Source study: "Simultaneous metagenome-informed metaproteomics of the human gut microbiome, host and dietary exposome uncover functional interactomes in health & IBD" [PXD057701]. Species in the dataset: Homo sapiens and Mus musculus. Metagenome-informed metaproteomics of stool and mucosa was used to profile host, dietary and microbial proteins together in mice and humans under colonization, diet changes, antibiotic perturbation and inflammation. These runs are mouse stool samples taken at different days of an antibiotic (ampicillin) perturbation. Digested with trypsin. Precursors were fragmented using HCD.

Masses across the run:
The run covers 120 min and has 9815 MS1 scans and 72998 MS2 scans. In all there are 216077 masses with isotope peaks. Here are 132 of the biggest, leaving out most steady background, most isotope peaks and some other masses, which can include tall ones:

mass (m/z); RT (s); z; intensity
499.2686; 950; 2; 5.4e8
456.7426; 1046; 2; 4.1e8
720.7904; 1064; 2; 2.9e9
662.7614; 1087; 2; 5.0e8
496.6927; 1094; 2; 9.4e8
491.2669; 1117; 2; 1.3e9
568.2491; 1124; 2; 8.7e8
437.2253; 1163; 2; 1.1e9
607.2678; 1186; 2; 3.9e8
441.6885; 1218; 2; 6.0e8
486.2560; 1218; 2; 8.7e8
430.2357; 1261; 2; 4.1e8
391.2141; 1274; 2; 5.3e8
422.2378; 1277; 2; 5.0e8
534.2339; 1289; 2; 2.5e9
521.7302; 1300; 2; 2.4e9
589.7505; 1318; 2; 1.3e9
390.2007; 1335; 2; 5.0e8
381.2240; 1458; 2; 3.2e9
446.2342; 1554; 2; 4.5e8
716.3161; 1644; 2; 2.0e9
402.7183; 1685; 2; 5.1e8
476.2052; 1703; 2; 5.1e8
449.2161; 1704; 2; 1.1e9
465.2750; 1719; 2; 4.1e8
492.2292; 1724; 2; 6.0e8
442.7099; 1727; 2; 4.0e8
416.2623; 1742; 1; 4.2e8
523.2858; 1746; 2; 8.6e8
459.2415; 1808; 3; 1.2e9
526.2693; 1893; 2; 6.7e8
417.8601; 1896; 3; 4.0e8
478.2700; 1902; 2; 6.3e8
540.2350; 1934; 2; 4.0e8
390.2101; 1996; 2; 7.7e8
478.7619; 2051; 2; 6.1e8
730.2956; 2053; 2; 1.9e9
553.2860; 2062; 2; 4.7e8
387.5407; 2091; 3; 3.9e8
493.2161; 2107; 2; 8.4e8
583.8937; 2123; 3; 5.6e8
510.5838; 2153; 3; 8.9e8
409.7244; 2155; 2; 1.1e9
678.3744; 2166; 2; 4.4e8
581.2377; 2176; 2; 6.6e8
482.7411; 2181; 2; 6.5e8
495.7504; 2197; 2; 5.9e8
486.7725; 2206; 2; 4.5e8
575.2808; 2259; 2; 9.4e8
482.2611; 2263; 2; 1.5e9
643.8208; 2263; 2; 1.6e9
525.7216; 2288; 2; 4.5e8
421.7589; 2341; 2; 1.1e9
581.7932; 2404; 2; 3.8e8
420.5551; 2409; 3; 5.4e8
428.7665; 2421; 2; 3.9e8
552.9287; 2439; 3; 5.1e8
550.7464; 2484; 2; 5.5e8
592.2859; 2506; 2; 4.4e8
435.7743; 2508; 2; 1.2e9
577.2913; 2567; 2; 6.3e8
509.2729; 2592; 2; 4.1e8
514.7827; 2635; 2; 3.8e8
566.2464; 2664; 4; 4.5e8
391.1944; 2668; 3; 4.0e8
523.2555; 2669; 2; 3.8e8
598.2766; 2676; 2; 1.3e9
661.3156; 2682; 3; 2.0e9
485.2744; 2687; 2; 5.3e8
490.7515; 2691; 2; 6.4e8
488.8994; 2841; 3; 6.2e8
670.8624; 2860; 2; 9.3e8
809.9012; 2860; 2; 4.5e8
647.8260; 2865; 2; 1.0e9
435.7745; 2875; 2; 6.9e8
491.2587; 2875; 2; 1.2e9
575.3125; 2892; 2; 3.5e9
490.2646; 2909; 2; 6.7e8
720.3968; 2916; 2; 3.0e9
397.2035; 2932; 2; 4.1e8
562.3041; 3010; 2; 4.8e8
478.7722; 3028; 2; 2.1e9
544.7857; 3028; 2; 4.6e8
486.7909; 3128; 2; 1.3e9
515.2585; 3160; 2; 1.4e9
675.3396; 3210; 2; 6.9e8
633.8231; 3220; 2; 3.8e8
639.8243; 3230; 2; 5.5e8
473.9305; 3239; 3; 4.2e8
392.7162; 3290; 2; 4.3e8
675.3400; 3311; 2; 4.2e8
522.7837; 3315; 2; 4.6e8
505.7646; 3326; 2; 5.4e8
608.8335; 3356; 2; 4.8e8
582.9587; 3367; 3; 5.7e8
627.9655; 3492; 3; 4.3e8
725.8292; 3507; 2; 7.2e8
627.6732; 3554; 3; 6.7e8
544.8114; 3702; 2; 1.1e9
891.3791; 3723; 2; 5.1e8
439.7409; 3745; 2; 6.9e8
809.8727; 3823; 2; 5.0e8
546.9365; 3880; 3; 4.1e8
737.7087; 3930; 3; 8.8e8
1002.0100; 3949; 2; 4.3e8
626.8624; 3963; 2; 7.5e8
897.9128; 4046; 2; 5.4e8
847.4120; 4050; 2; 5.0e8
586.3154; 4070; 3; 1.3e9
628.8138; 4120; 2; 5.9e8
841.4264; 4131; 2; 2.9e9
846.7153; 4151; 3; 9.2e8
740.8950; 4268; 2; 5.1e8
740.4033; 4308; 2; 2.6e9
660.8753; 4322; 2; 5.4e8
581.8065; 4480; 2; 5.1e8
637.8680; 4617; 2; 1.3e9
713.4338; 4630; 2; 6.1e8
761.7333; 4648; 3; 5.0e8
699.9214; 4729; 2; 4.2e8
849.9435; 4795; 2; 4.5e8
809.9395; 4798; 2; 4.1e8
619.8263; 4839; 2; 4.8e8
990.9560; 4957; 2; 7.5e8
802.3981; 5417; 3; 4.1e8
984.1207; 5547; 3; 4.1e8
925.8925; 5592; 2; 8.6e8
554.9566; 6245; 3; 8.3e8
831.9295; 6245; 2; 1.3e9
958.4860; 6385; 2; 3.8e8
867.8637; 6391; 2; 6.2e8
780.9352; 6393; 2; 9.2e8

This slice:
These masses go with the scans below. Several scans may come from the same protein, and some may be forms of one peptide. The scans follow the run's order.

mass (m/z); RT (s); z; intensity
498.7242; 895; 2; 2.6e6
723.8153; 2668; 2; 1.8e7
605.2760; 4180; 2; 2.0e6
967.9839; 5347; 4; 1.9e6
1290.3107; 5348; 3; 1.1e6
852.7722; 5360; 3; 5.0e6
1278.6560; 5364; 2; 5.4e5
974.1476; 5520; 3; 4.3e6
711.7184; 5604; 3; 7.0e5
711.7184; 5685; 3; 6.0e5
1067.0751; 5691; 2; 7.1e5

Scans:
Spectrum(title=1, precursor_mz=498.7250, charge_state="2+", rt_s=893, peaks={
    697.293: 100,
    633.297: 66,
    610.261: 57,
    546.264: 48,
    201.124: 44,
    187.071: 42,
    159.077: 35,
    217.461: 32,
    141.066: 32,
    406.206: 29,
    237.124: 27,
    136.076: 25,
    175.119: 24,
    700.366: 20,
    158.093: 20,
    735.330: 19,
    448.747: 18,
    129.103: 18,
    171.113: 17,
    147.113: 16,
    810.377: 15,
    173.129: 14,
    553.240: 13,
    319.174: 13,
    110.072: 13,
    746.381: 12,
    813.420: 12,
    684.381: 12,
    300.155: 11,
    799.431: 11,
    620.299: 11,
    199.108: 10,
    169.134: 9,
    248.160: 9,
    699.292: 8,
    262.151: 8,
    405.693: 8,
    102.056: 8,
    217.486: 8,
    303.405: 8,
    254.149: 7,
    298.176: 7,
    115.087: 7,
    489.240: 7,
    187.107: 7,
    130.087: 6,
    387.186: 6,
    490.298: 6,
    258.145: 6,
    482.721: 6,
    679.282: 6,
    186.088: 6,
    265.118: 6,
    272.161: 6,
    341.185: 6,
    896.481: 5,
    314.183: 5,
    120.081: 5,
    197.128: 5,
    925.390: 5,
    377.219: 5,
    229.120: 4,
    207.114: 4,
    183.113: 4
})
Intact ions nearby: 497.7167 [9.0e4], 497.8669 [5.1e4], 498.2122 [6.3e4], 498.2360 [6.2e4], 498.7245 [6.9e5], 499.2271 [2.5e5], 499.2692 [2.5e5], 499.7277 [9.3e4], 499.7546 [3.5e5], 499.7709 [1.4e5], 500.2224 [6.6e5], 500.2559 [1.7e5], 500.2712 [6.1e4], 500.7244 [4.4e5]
Fragment matches: 175.12 is y1 +R | 262.15 is y2 +S | 319.17 is y3 +G | 406.21 is y4 +S | 553.24 is y5 +M[+15.9949] | 610.26 is y6 +G | 697.29 is y7 +S | 810.38 is y8 +L | 405.69 is y8 2+ | 187.07 is b2 +AD | 300.16 is b3 +L | 387.19 is b4 +S | 158.09 is y1-NH3 | 489.24 is y5-CH4SO | 546.26 is y6-CH4SO | 633.30 is y7-CH4SO | 679.28 is y7-H2O | 746.38 is y8-CH4SO | 159.08 is a2 | 272.16 is a3 | 258.15 is int LSG
Assignment: ADLSGM[+15.9949]SGSR
Estimated confidence: 99%
From: Leukocyte elastase inhibitor A (Serpinb1a, Q9D154, Mus musculus) (or a close relative)

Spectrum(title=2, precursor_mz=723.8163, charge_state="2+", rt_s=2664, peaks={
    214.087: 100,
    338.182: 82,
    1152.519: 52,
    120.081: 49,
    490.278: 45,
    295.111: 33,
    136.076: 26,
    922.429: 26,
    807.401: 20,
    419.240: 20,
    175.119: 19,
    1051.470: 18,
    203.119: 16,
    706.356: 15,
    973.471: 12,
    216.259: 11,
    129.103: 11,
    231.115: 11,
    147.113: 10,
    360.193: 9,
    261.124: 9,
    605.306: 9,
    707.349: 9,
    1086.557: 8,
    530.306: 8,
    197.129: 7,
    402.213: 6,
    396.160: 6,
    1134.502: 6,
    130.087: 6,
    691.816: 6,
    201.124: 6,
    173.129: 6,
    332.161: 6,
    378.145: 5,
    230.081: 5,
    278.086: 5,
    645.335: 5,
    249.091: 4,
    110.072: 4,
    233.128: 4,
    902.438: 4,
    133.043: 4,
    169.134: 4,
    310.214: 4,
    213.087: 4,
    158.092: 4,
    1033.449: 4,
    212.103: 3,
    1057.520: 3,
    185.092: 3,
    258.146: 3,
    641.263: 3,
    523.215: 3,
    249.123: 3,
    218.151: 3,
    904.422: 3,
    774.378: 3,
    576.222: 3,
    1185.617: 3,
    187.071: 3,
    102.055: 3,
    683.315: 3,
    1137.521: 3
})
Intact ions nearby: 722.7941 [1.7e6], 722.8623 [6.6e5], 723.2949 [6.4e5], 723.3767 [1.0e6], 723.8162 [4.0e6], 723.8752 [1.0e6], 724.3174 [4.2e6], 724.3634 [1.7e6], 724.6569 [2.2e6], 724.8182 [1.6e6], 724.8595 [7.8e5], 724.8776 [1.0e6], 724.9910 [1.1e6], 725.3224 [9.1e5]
Fragment matches: 175.12 is y1 +R | 419.24 is y3 +PF | 490.28 is y4 +A | 605.31 is y5 +D | 706.36 is y6 +T | 807.40 is y7 +T | 922.43 is y8 +D | 1051.47 is y9 +E | 1152.52 is y10 +T | 295.11 is b2 +FM[+15.9949] | 396.16 is b3 +T | 158.09 is y1-NH3 | 402.21 is y3-NH3 | 904.42 is y8-H2O | 1134.50 is y10-H2O | 231.12 is b2-CH4SO | 332.16 is b3-CH4SO | 378.15 is b3-H2O | 691.82 is precursor-CH4SO 2+ | 187.07 is int DA | 249.09 is int M[+15.9949]T | 102.06 is Imm-E | 120.08 is Imm-F
Assignment: FM[+15.9949]TEDTTDAPFR
Estimated confidence: 99%
From: Leukocyte elastase inhibitor A (Serpinb1a, Q9D154, Mus musculus)

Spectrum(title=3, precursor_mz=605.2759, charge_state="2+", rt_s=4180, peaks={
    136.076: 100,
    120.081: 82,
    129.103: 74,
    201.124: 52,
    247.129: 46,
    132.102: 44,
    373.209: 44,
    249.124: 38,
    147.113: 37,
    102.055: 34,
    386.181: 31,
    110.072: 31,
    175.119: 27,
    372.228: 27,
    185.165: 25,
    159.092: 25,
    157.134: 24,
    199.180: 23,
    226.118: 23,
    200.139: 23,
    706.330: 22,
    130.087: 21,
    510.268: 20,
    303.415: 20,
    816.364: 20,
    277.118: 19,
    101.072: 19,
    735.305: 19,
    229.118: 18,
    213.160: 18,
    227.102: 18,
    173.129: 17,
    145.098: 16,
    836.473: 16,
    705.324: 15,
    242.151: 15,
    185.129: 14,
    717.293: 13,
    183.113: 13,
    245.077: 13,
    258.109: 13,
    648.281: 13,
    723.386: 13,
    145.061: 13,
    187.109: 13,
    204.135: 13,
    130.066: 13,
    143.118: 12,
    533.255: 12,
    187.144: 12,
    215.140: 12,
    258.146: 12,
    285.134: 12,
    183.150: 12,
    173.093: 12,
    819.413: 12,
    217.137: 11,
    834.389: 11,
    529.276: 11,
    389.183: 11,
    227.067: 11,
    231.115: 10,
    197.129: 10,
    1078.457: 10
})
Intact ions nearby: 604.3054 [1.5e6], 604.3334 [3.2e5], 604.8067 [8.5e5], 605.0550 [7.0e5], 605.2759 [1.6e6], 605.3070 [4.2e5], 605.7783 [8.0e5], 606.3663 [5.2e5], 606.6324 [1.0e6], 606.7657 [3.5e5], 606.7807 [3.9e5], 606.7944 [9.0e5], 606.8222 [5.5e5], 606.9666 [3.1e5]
Fragment matches: 132.10 is y1 +I | 247.13 is y2 +D | 249.12 is b2 +TF | 386.18 is b3 +H | 533.26 is b4 +F | 648.28 is b5 +D | 735.31 is b6 +S | 834.39 is b7 +V | 1078.46 is b9 +ED | 229.12 is y2-H2O | 231.12 is b2-H2O | 717.29 is b6-H2O | 816.36 is b7-H2O | 102.06 is Imm-E | 110.07 is Imm-H | 120.08 is Imm-F
Assignment: TFHFDSVEDI
Estimated confidence: 99%
From: Leukocyte elastase inhibitor A (Serpinb1a, Q9D154, Mus musculus)

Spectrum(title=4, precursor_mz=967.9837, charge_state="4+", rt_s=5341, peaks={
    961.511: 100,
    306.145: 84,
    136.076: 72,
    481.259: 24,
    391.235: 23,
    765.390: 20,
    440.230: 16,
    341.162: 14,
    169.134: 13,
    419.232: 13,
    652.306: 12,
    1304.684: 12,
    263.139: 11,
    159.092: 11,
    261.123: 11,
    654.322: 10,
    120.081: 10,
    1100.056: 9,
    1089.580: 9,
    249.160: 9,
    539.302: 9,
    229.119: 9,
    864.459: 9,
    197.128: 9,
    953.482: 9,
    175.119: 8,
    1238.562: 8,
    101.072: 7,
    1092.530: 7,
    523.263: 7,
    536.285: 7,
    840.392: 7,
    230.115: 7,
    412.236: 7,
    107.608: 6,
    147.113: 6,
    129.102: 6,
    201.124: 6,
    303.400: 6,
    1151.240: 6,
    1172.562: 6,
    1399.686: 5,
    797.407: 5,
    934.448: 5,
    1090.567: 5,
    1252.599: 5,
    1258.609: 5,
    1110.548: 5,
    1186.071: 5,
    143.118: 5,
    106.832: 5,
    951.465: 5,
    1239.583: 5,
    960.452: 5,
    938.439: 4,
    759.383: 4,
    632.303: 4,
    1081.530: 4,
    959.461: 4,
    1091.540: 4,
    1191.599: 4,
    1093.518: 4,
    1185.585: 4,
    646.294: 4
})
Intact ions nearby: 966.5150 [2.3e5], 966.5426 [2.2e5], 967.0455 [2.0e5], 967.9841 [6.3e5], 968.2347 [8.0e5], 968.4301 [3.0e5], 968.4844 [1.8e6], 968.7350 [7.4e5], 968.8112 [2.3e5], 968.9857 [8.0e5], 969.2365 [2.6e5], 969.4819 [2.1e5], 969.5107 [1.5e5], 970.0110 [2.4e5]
Fragment matches: 175.12 is y1 +R | 523.26 is y4 +NFS | 652.31 is y5 +E | 765.39 is y6 +L | 864.46 is y7 +V | 961.51 is y8 +P | 481.26 is y8 2+ | 1089.58 is y9 +Q | 1100.06 is y19 2+ | 1185.59 is y21 2+ +GN | 306.15 is b3 +AAY | 419.23 is b4 +I | 759.38 is b7 +PGW | 1258.61 is b12 | 536.29 is y9-H2O 2+ | 1091.54 is y19-NH3 2+ | 391.24 is a4 | 169.13 is int PV-CO | 197.13 is int PV | 230.12 is int TQ | 341.16 is int PGW | 440.23 is int PGWV | 539.30 is int PGWVV | 654.32 is int PGWVVD | 101.07 is Imm-Q | 120.08 is Imm-F | 136.08 is Imm-Y | 159.09 is Imm-W
Assignment: AAYIPGWVVDGEIQGNPPRPEMTEATQPVLENFSR
Estimated confidence: 90%
From: a variant or close relative of Calcium-activated chloride channel regulator 4A (Clca4a, Q6Q473, Mus musculus)

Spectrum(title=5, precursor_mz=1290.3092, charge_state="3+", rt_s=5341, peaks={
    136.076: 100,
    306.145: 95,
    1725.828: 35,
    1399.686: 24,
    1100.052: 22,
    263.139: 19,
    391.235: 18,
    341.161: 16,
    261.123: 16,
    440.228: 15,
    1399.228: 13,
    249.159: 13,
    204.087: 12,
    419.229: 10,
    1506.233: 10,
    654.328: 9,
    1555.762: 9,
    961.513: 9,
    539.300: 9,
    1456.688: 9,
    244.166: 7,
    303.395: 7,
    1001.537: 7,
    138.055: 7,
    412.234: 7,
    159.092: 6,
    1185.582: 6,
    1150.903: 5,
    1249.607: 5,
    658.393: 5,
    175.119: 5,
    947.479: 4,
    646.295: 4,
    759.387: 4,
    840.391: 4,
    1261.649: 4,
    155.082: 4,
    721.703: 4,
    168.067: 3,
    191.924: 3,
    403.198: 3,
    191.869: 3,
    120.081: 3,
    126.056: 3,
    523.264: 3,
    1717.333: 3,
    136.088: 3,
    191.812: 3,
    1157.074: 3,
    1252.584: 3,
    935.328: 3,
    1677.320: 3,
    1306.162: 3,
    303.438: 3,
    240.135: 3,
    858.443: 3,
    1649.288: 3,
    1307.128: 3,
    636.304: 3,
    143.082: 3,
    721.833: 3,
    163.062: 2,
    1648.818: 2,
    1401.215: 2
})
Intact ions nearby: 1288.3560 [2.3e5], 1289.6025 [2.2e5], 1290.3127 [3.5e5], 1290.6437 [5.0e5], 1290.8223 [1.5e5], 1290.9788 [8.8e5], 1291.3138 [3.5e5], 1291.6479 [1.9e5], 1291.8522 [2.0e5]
Same neutral mass as scan 4, in a different charge state and at about the same time. The peaks in common include scan 4's b3, b4, b7, y1, y4, y8, y19 2+ and y21 2+.
Fragment matches: 175.12 is y1 +R | 523.26 is y4 +NFS | 961.51 is y8 | 1261.65 is y11 +ATQ | 1100.05 is y19 2+ | 1157.07 is y20 2+ +N | 1185.58 is y21 2+ +G | 1249.61 is y22 2+ +Q | 1306.16 is y23 2+ +I | 1456.69 is y26 2+ +DGE | 1506.23 is y27 2+ +V | 1555.76 is y28 2+ +V | 1648.82 is y29 2+ +W | 1677.32 is y30 2+ +G | 1725.83 is y31 2+ +P | 143.08 is b2 +AA | 306.15 is b3 +Y | 419.23 is b4 +I | 759.39 is b7 +PGW | 858.44 is b8 +V | 1717.33 is y31-NH3 2+ | 391.24 is a4 | 155.08 is int PG | 341.16 is int PGW | 440.23 is int PGWV | 539.30 is int PGWVV | 654.33 is int PGWVVD | 120.08 is Imm-F | 136.08 is Imm-Y | 159.09 is Imm-W
Assignment: AAYIPGWVVDGEIQGNPPRPEMTEATQPVLENFSR
Estimated confidence: 99%
From: a variant or close relative of Calcium-activated chloride channel regulator 4A (Clca4a, Q6Q473, Mus musculus)

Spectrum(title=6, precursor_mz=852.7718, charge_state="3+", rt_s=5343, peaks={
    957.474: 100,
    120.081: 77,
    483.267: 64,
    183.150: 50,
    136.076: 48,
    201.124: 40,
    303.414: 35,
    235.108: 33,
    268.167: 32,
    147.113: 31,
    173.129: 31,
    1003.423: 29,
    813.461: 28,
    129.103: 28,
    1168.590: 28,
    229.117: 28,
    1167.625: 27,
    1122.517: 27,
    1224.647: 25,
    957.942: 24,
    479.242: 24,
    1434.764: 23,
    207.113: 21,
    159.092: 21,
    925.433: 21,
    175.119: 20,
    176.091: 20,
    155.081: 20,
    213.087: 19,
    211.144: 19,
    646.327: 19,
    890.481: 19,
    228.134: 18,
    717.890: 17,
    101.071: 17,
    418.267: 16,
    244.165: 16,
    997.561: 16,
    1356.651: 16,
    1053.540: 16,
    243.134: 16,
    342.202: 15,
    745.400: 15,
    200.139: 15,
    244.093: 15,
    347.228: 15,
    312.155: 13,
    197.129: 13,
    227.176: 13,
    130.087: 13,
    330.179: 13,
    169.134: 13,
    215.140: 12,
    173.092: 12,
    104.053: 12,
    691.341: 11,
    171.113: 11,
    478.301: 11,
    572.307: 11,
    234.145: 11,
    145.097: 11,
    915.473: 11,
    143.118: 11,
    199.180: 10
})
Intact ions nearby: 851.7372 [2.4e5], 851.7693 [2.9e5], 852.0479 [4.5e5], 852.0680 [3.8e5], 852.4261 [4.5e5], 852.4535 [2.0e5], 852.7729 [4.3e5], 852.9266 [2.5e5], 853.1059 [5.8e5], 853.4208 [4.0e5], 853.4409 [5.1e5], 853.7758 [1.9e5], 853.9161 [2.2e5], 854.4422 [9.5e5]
Fragment matches: 175.12 is y1 +R | 483.27 is y4 +PPN | 646.33 is y5 +Y | 745.40 is y6 +V | 957.47 is y8 +PD | 479.24 is y8 2+ | 1167.63 is y10 +PL | 1224.65 is y11 +G | 1434.76 is y13 +PI | 717.89 is y13 2+ | 173.09 is b2 +TA | 691.34 is b8 | 1122.52 is b12 | 1053.54 is y9-NH3 | 155.08 is b2-H2O | 145.10 is a2 | 268.17 is int PIG | 312.16 is int PDV | 478.30 is int PIGPL | 104.05 is Imm-M | 120.08 is Imm-F | 136.08 is Imm-Y
Assignment: TASGGAFVMSNVPIGPLPDVYPPNR
Estimated confidence: 90%
From: a variant or close relative of Calcium-activated chloride channel regulator 4A (Clca4a, Q6Q473, Mus musculus)

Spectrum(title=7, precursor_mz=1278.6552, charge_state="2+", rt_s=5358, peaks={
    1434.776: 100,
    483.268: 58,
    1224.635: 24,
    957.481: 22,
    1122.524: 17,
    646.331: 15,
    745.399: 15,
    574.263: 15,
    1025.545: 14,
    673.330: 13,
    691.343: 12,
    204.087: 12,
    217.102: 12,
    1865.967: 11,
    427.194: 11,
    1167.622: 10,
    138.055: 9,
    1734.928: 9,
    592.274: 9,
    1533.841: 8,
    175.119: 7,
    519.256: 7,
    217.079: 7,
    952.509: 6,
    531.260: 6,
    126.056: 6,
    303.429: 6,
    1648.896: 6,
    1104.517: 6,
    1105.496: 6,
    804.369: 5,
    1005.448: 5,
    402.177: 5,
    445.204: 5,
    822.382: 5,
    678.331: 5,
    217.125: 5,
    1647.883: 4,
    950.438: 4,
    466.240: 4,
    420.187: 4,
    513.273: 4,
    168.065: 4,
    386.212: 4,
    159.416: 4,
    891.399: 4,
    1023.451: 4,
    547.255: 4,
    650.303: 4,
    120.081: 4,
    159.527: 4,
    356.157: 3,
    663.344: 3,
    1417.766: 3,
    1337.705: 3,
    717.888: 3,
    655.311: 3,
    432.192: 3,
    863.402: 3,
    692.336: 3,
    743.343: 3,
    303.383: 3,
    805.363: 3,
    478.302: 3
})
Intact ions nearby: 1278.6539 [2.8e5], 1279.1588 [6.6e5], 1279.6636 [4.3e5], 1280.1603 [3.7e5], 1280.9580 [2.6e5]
The same neutral mass as scan 6, at another charge and at about the same time. Recurring here: scan 6's y4, y5, y6, y8, y10, y11, y13 and y13 2+.
Fragment matches: 175.12 is y1 +R | 386.21 is y3 +PN | 483.27 is y4 +P | 646.33 is y5 +Y | 745.40 is y6 +V | 957.48 is y8 +PD | 1167.62 is y10 +PL | 1224.64 is y11 +G | 1434.78 is y13 +PI | 717.89 is y13 2+ | 1533.84 is y14 +V | 1647.88 is y15 +N | 1734.93 is y16 +S | 1865.97 is y17 +M | 445.20 is b6 | 592.27 is b7 +F | 691.34 is b8 +V | 822.38 is b9 +M | 1023.45 is b11 +SN | 1122.52 is b12 +V | 466.24 is y4-NH3 | 356.16 is b5-H2O | 427.19 is b6-H2O | 574.26 is b7-H2O | 673.33 is b8-H2O | 804.37 is b9-H2O | 891.40 is b10-H2O | 1005.45 is b11-H2O | 1104.52 is b12-H2O | 1105.50 is b12-NH3 | 663.34 is a8 | 432.19 is int VMSN | 478.30 is int PIGPL | 120.08 is Imm-F | 1648.90 is y15 iso1
Assignment: TASGGAFVMSNVPIGPLPDVYPPNR
Estimated confidence: 99%
From: a variant or close relative of Calcium-activated chloride channel regulator 4A (Clca4a, Q6Q473, Mus musculus)

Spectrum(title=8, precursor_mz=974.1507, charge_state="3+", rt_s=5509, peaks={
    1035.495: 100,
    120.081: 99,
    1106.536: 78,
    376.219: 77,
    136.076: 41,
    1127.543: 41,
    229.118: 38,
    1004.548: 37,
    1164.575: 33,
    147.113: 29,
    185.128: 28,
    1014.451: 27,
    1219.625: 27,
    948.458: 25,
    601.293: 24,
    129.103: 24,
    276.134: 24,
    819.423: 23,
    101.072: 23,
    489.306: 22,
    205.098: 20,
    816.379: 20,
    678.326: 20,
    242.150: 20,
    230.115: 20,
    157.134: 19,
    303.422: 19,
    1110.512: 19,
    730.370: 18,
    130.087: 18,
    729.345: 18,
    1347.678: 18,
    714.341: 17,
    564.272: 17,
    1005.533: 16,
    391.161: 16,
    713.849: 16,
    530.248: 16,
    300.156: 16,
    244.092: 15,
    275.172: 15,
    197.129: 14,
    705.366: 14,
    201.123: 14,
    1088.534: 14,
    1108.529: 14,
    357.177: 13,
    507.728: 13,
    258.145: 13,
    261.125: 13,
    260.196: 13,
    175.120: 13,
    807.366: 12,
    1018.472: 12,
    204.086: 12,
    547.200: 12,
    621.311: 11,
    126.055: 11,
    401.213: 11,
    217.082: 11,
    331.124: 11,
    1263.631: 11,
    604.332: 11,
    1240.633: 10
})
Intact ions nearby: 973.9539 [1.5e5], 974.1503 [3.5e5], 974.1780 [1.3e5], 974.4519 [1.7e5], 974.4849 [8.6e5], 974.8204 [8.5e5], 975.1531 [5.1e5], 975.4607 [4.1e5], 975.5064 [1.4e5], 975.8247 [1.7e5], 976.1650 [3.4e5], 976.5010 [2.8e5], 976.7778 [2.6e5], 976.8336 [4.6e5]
Fragment matches: 147.11 is y1 +K | 275.17 is y2 +Q | 376.22 is y3 +T | 489.31 is y4 +I | 604.33 is y5 +D | 705.37 is y6 +T | 819.42 is y7 +N | 948.46 is y8 +E | 1035.50 is y9 +S | 1106.54 is y10 +A | 1219.63 is y11 +L | 1347.68 is y13 +GA | 185.13 is b2 +LA | 530.25 is b5 +TDE | 601.29 is b6 +A | 729.35 is b7 +Q | 1014.45 is b10 +NNG | 1127.54 is b11 +L | 1240.63 is b12 +I | 129.10 is y1-H2O | 130.09 is y1-NH3 | 258.15 is y2-NH3 | 401.21 is y7-H2O 2+ | 1018.47 is y9-NH3 | 1088.53 is y10-H2O | 1110.51 is b11-NH3 | 157.13 is a2 | 201.12 is int ID-CO | 205.10 is int FG | 217.08 is int TD | 229.12 is int ID | 230.12 is int TQ | 242.15 is int GAL | 244.09 is int EN | 276.13 is int AFG | 300.16 is int IDA | 331.12 is int SEN | 391.16 is int DAFG | 101.07 is Imm-Q | 120.08 is Imm-F
Assignment: LATDEAQNNGLIDAFGALASENTDITQK
Estimated confidence: 99%
From: a variant or close relative of Calcium-activated chloride channel regulator 4A (Clca4a, Q6Q473, Mus musculus)

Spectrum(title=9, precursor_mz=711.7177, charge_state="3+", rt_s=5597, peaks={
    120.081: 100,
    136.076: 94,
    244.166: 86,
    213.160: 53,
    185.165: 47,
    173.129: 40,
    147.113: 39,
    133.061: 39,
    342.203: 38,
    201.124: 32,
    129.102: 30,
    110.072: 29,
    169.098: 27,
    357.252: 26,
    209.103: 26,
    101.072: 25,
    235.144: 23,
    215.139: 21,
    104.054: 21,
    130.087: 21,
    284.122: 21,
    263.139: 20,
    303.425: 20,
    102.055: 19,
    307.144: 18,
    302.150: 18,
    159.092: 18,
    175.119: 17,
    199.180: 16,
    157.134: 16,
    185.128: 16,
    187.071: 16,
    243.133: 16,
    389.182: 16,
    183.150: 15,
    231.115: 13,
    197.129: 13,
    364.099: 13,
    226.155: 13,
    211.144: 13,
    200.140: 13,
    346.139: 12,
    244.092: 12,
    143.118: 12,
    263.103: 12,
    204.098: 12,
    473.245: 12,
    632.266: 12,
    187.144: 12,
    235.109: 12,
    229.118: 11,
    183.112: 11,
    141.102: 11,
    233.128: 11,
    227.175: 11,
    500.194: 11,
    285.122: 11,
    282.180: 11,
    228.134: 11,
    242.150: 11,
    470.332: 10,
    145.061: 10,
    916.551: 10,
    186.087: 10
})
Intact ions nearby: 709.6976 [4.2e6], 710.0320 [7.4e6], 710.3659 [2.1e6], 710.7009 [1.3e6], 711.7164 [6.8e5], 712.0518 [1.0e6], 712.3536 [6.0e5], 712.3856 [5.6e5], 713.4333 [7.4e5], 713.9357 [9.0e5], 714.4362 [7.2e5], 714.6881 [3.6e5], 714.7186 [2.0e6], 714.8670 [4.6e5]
Fragment matches: 147.11 is y1 +K | 244.17 is y2 +P | 357.25 is y3 +L | 470.33 is y4 +L | 916.55 is y8 | 213.16 is b2 +VL | 342.20 is b3 +E | 473.25 is b4 +M | 129.10 is y1-H2O | 130.09 is y1-NH3 | 226.16 is y2-H2O | 185.17 is a2 | 244.09 is int GGE | 389.18 is int PYQ | 632.27 is int PYQGGE | 101.07 is Imm-Q | 102.06 is Imm-E | 104.05 is Imm-M | 136.08 is Imm-Y
Assignment: VLEMPYQGGELSM[+15.9949]VILLPK
Estimated confidence: 90%
From: Leukocyte elastase inhibitor A (Serpinb1a, Q9D154, Mus musculus)

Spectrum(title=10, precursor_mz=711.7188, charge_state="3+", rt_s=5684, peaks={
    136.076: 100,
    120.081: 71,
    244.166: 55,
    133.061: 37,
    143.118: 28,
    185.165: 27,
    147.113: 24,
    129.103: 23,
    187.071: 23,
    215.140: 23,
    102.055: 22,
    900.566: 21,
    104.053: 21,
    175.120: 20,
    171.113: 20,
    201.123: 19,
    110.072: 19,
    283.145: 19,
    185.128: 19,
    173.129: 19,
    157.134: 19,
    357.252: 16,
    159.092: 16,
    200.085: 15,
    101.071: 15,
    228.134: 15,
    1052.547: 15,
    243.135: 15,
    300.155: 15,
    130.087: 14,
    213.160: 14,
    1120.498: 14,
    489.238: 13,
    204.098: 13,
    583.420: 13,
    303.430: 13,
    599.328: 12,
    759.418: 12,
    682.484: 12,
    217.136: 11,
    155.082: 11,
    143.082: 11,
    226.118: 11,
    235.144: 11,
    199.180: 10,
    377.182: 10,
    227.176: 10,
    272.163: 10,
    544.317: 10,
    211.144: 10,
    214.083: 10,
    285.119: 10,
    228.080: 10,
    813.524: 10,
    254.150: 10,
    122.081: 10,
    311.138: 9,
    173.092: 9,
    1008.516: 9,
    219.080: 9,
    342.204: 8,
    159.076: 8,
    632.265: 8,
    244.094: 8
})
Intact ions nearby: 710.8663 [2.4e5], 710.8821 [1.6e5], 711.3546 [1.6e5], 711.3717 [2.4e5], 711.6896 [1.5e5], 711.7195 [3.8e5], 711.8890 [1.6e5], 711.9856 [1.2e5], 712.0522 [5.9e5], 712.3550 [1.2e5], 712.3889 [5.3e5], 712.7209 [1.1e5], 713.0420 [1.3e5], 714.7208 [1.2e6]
Same precursor as scan 9. A modification may sit on another residue here, which would move the fragments between the two sites. Shared peaks include scan 9's b2, b3, y1, y2 and y3.
Fragment matches: 147.11 is y1 +K | 244.17 is y2 +P | 357.25 is y3 +L | 583.42 is y5 +IL | 682.48 is y6 +V | 813.52 is y7 +M | 900.57 is y8 +S | 213.16 is b2 +VL | 342.20 is b3 +E | 489.24 is b4 +M[+15.9949] | 1120.50 is b10 | 129.10 is y1-H2O | 130.09 is y1-NH3 | 185.17 is a2 | 244.09 is int GGE | 300.16 is int GEL | 632.27 is int PYQGGE | 101.07 is Imm-Q | 102.06 is Imm-E | 104.05 is Imm-M | 136.08 is Imm-Y
Assignment: VLEM[+15.9949]PYQGGELSMVILLPK
Estimated confidence: 99%
From: Leukocyte elastase inhibitor A (Serpinb1a, Q9D154, Mus musculus)

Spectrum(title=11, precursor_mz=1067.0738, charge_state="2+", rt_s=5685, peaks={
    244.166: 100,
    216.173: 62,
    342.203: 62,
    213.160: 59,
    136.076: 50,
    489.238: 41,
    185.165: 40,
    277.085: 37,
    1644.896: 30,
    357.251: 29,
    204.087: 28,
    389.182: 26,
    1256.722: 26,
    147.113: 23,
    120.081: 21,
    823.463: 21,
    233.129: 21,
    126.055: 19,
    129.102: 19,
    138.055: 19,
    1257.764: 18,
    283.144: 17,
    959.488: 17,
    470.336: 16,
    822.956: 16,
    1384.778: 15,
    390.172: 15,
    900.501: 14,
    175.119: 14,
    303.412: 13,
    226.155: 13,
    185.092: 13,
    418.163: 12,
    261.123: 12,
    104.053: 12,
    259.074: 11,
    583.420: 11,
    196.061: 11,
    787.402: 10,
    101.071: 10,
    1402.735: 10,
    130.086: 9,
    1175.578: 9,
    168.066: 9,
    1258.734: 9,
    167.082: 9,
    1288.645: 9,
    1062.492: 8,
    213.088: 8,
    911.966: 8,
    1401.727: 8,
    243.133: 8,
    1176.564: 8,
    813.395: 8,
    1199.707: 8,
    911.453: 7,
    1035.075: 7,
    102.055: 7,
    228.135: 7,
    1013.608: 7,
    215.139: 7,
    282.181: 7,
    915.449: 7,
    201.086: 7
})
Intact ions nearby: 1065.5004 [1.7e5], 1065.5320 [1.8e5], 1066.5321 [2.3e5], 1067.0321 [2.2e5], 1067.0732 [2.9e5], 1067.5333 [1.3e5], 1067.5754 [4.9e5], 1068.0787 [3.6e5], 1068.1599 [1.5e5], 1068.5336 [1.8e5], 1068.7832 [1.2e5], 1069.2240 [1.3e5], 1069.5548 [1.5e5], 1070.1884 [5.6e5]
The same neutral mass as scan 10, at another charge and at about the same time. The peaks in common include scan 10's b2, b3, b4, y1, y2, y3 and y5.
Fragment matches: 147.11 is y1 +K | 244.17 is y2 +P | 357.25 is y3 +L | 470.34 is y4 +L | 583.42 is y5 +I | 1199.71 is y11 | 1256.72 is y12 +G | 1384.78 is y13 +Q | 1644.90 is y15 +PY | 822.96 is y15 2+ | 213.16 is b2 +VL | 342.20 is b3 +E | 489.24 is b4 +M[+15.9949] | 129.10 is y1-H2O | 130.09 is y1-NH3 | 226.16 is y2-H2O | 185.17 is a2 | 1035.08 is precursor-CH4SO 2+ | 215.14 is int LE-CO | 233.13 is int PY-CO | 243.13 is int LE | 259.07 is int EM[+15.9949]-H2O | 261.12 is int PY | 277.09 is int EM[+15.9949] | 389.18 is int PYQ | 390.17 is int LEM[+15.9949] | 101.07 is Imm-Q | 102.06 is Imm-E | 104.05 is Imm-M | 136.08 is Imm-Y | 823.46 is y15 2+ iso1
Assignment: VLEM[+15.9949]PYQGGELSMVILLPK
Estimated confidence: 99%
From: Leukocyte elastase inhibitor A (Serpinb1a, Q9D154, Mus musculus)

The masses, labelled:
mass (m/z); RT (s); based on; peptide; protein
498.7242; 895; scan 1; ADLSGM[+15.9949]SGSR; Serpinb1a (or a close relative)
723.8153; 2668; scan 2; FM[+15.9949]TEDTTDAPFR; Serpinb1a
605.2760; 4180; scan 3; TFHFDSVEDI; Serpinb1a
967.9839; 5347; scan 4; AAYIPGWVVDGEIQGNPPRPEMTEATQPVLENFSR; a variant or close relative of Clca4a
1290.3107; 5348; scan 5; AAYIPGWVVDGEIQGNPPRPEMTEATQPVLENFSR; a variant or close relative of Clca4a
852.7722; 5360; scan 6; TASGGAFVMSNVPIGPLPDVYPPNR; a variant or close relative of Clca4a
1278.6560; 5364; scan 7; TASGGAFVMSNVPIGPLPDVYPPNR; a variant or close relative of Clca4a
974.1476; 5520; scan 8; LATDEAQNNGLIDAFGALASENTDITQK; a variant or close relative of Clca4a
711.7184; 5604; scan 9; VLEMPYQGGELSM[+15.9949]VILLPK; Serpinb1a
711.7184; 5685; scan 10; VLEM[+15.9949]PYQGGELSMVILLPK; Serpinb1a
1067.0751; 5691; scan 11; VLEM[+15.9949]PYQGGELSMVILLPK; Serpinb1a

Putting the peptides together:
- Scans 1, 2, 3, 9, 10 and 11: 4 peptides of Leukocyte elastase inhibitor A (Serpinb1a, Q9D154, Mus musculus). These scans cover residues 57-66, 175-186, 216-234 and 302-311 of its 379 residues. 1 of the peptides could also come from a close relative.
- Scans 4, 5, 6, 7 and 8: 3 peptides of Calcium-activated chloride channel regulator 4A (Clca4a, Q6Q473, Mus musculus) or of its close relatives.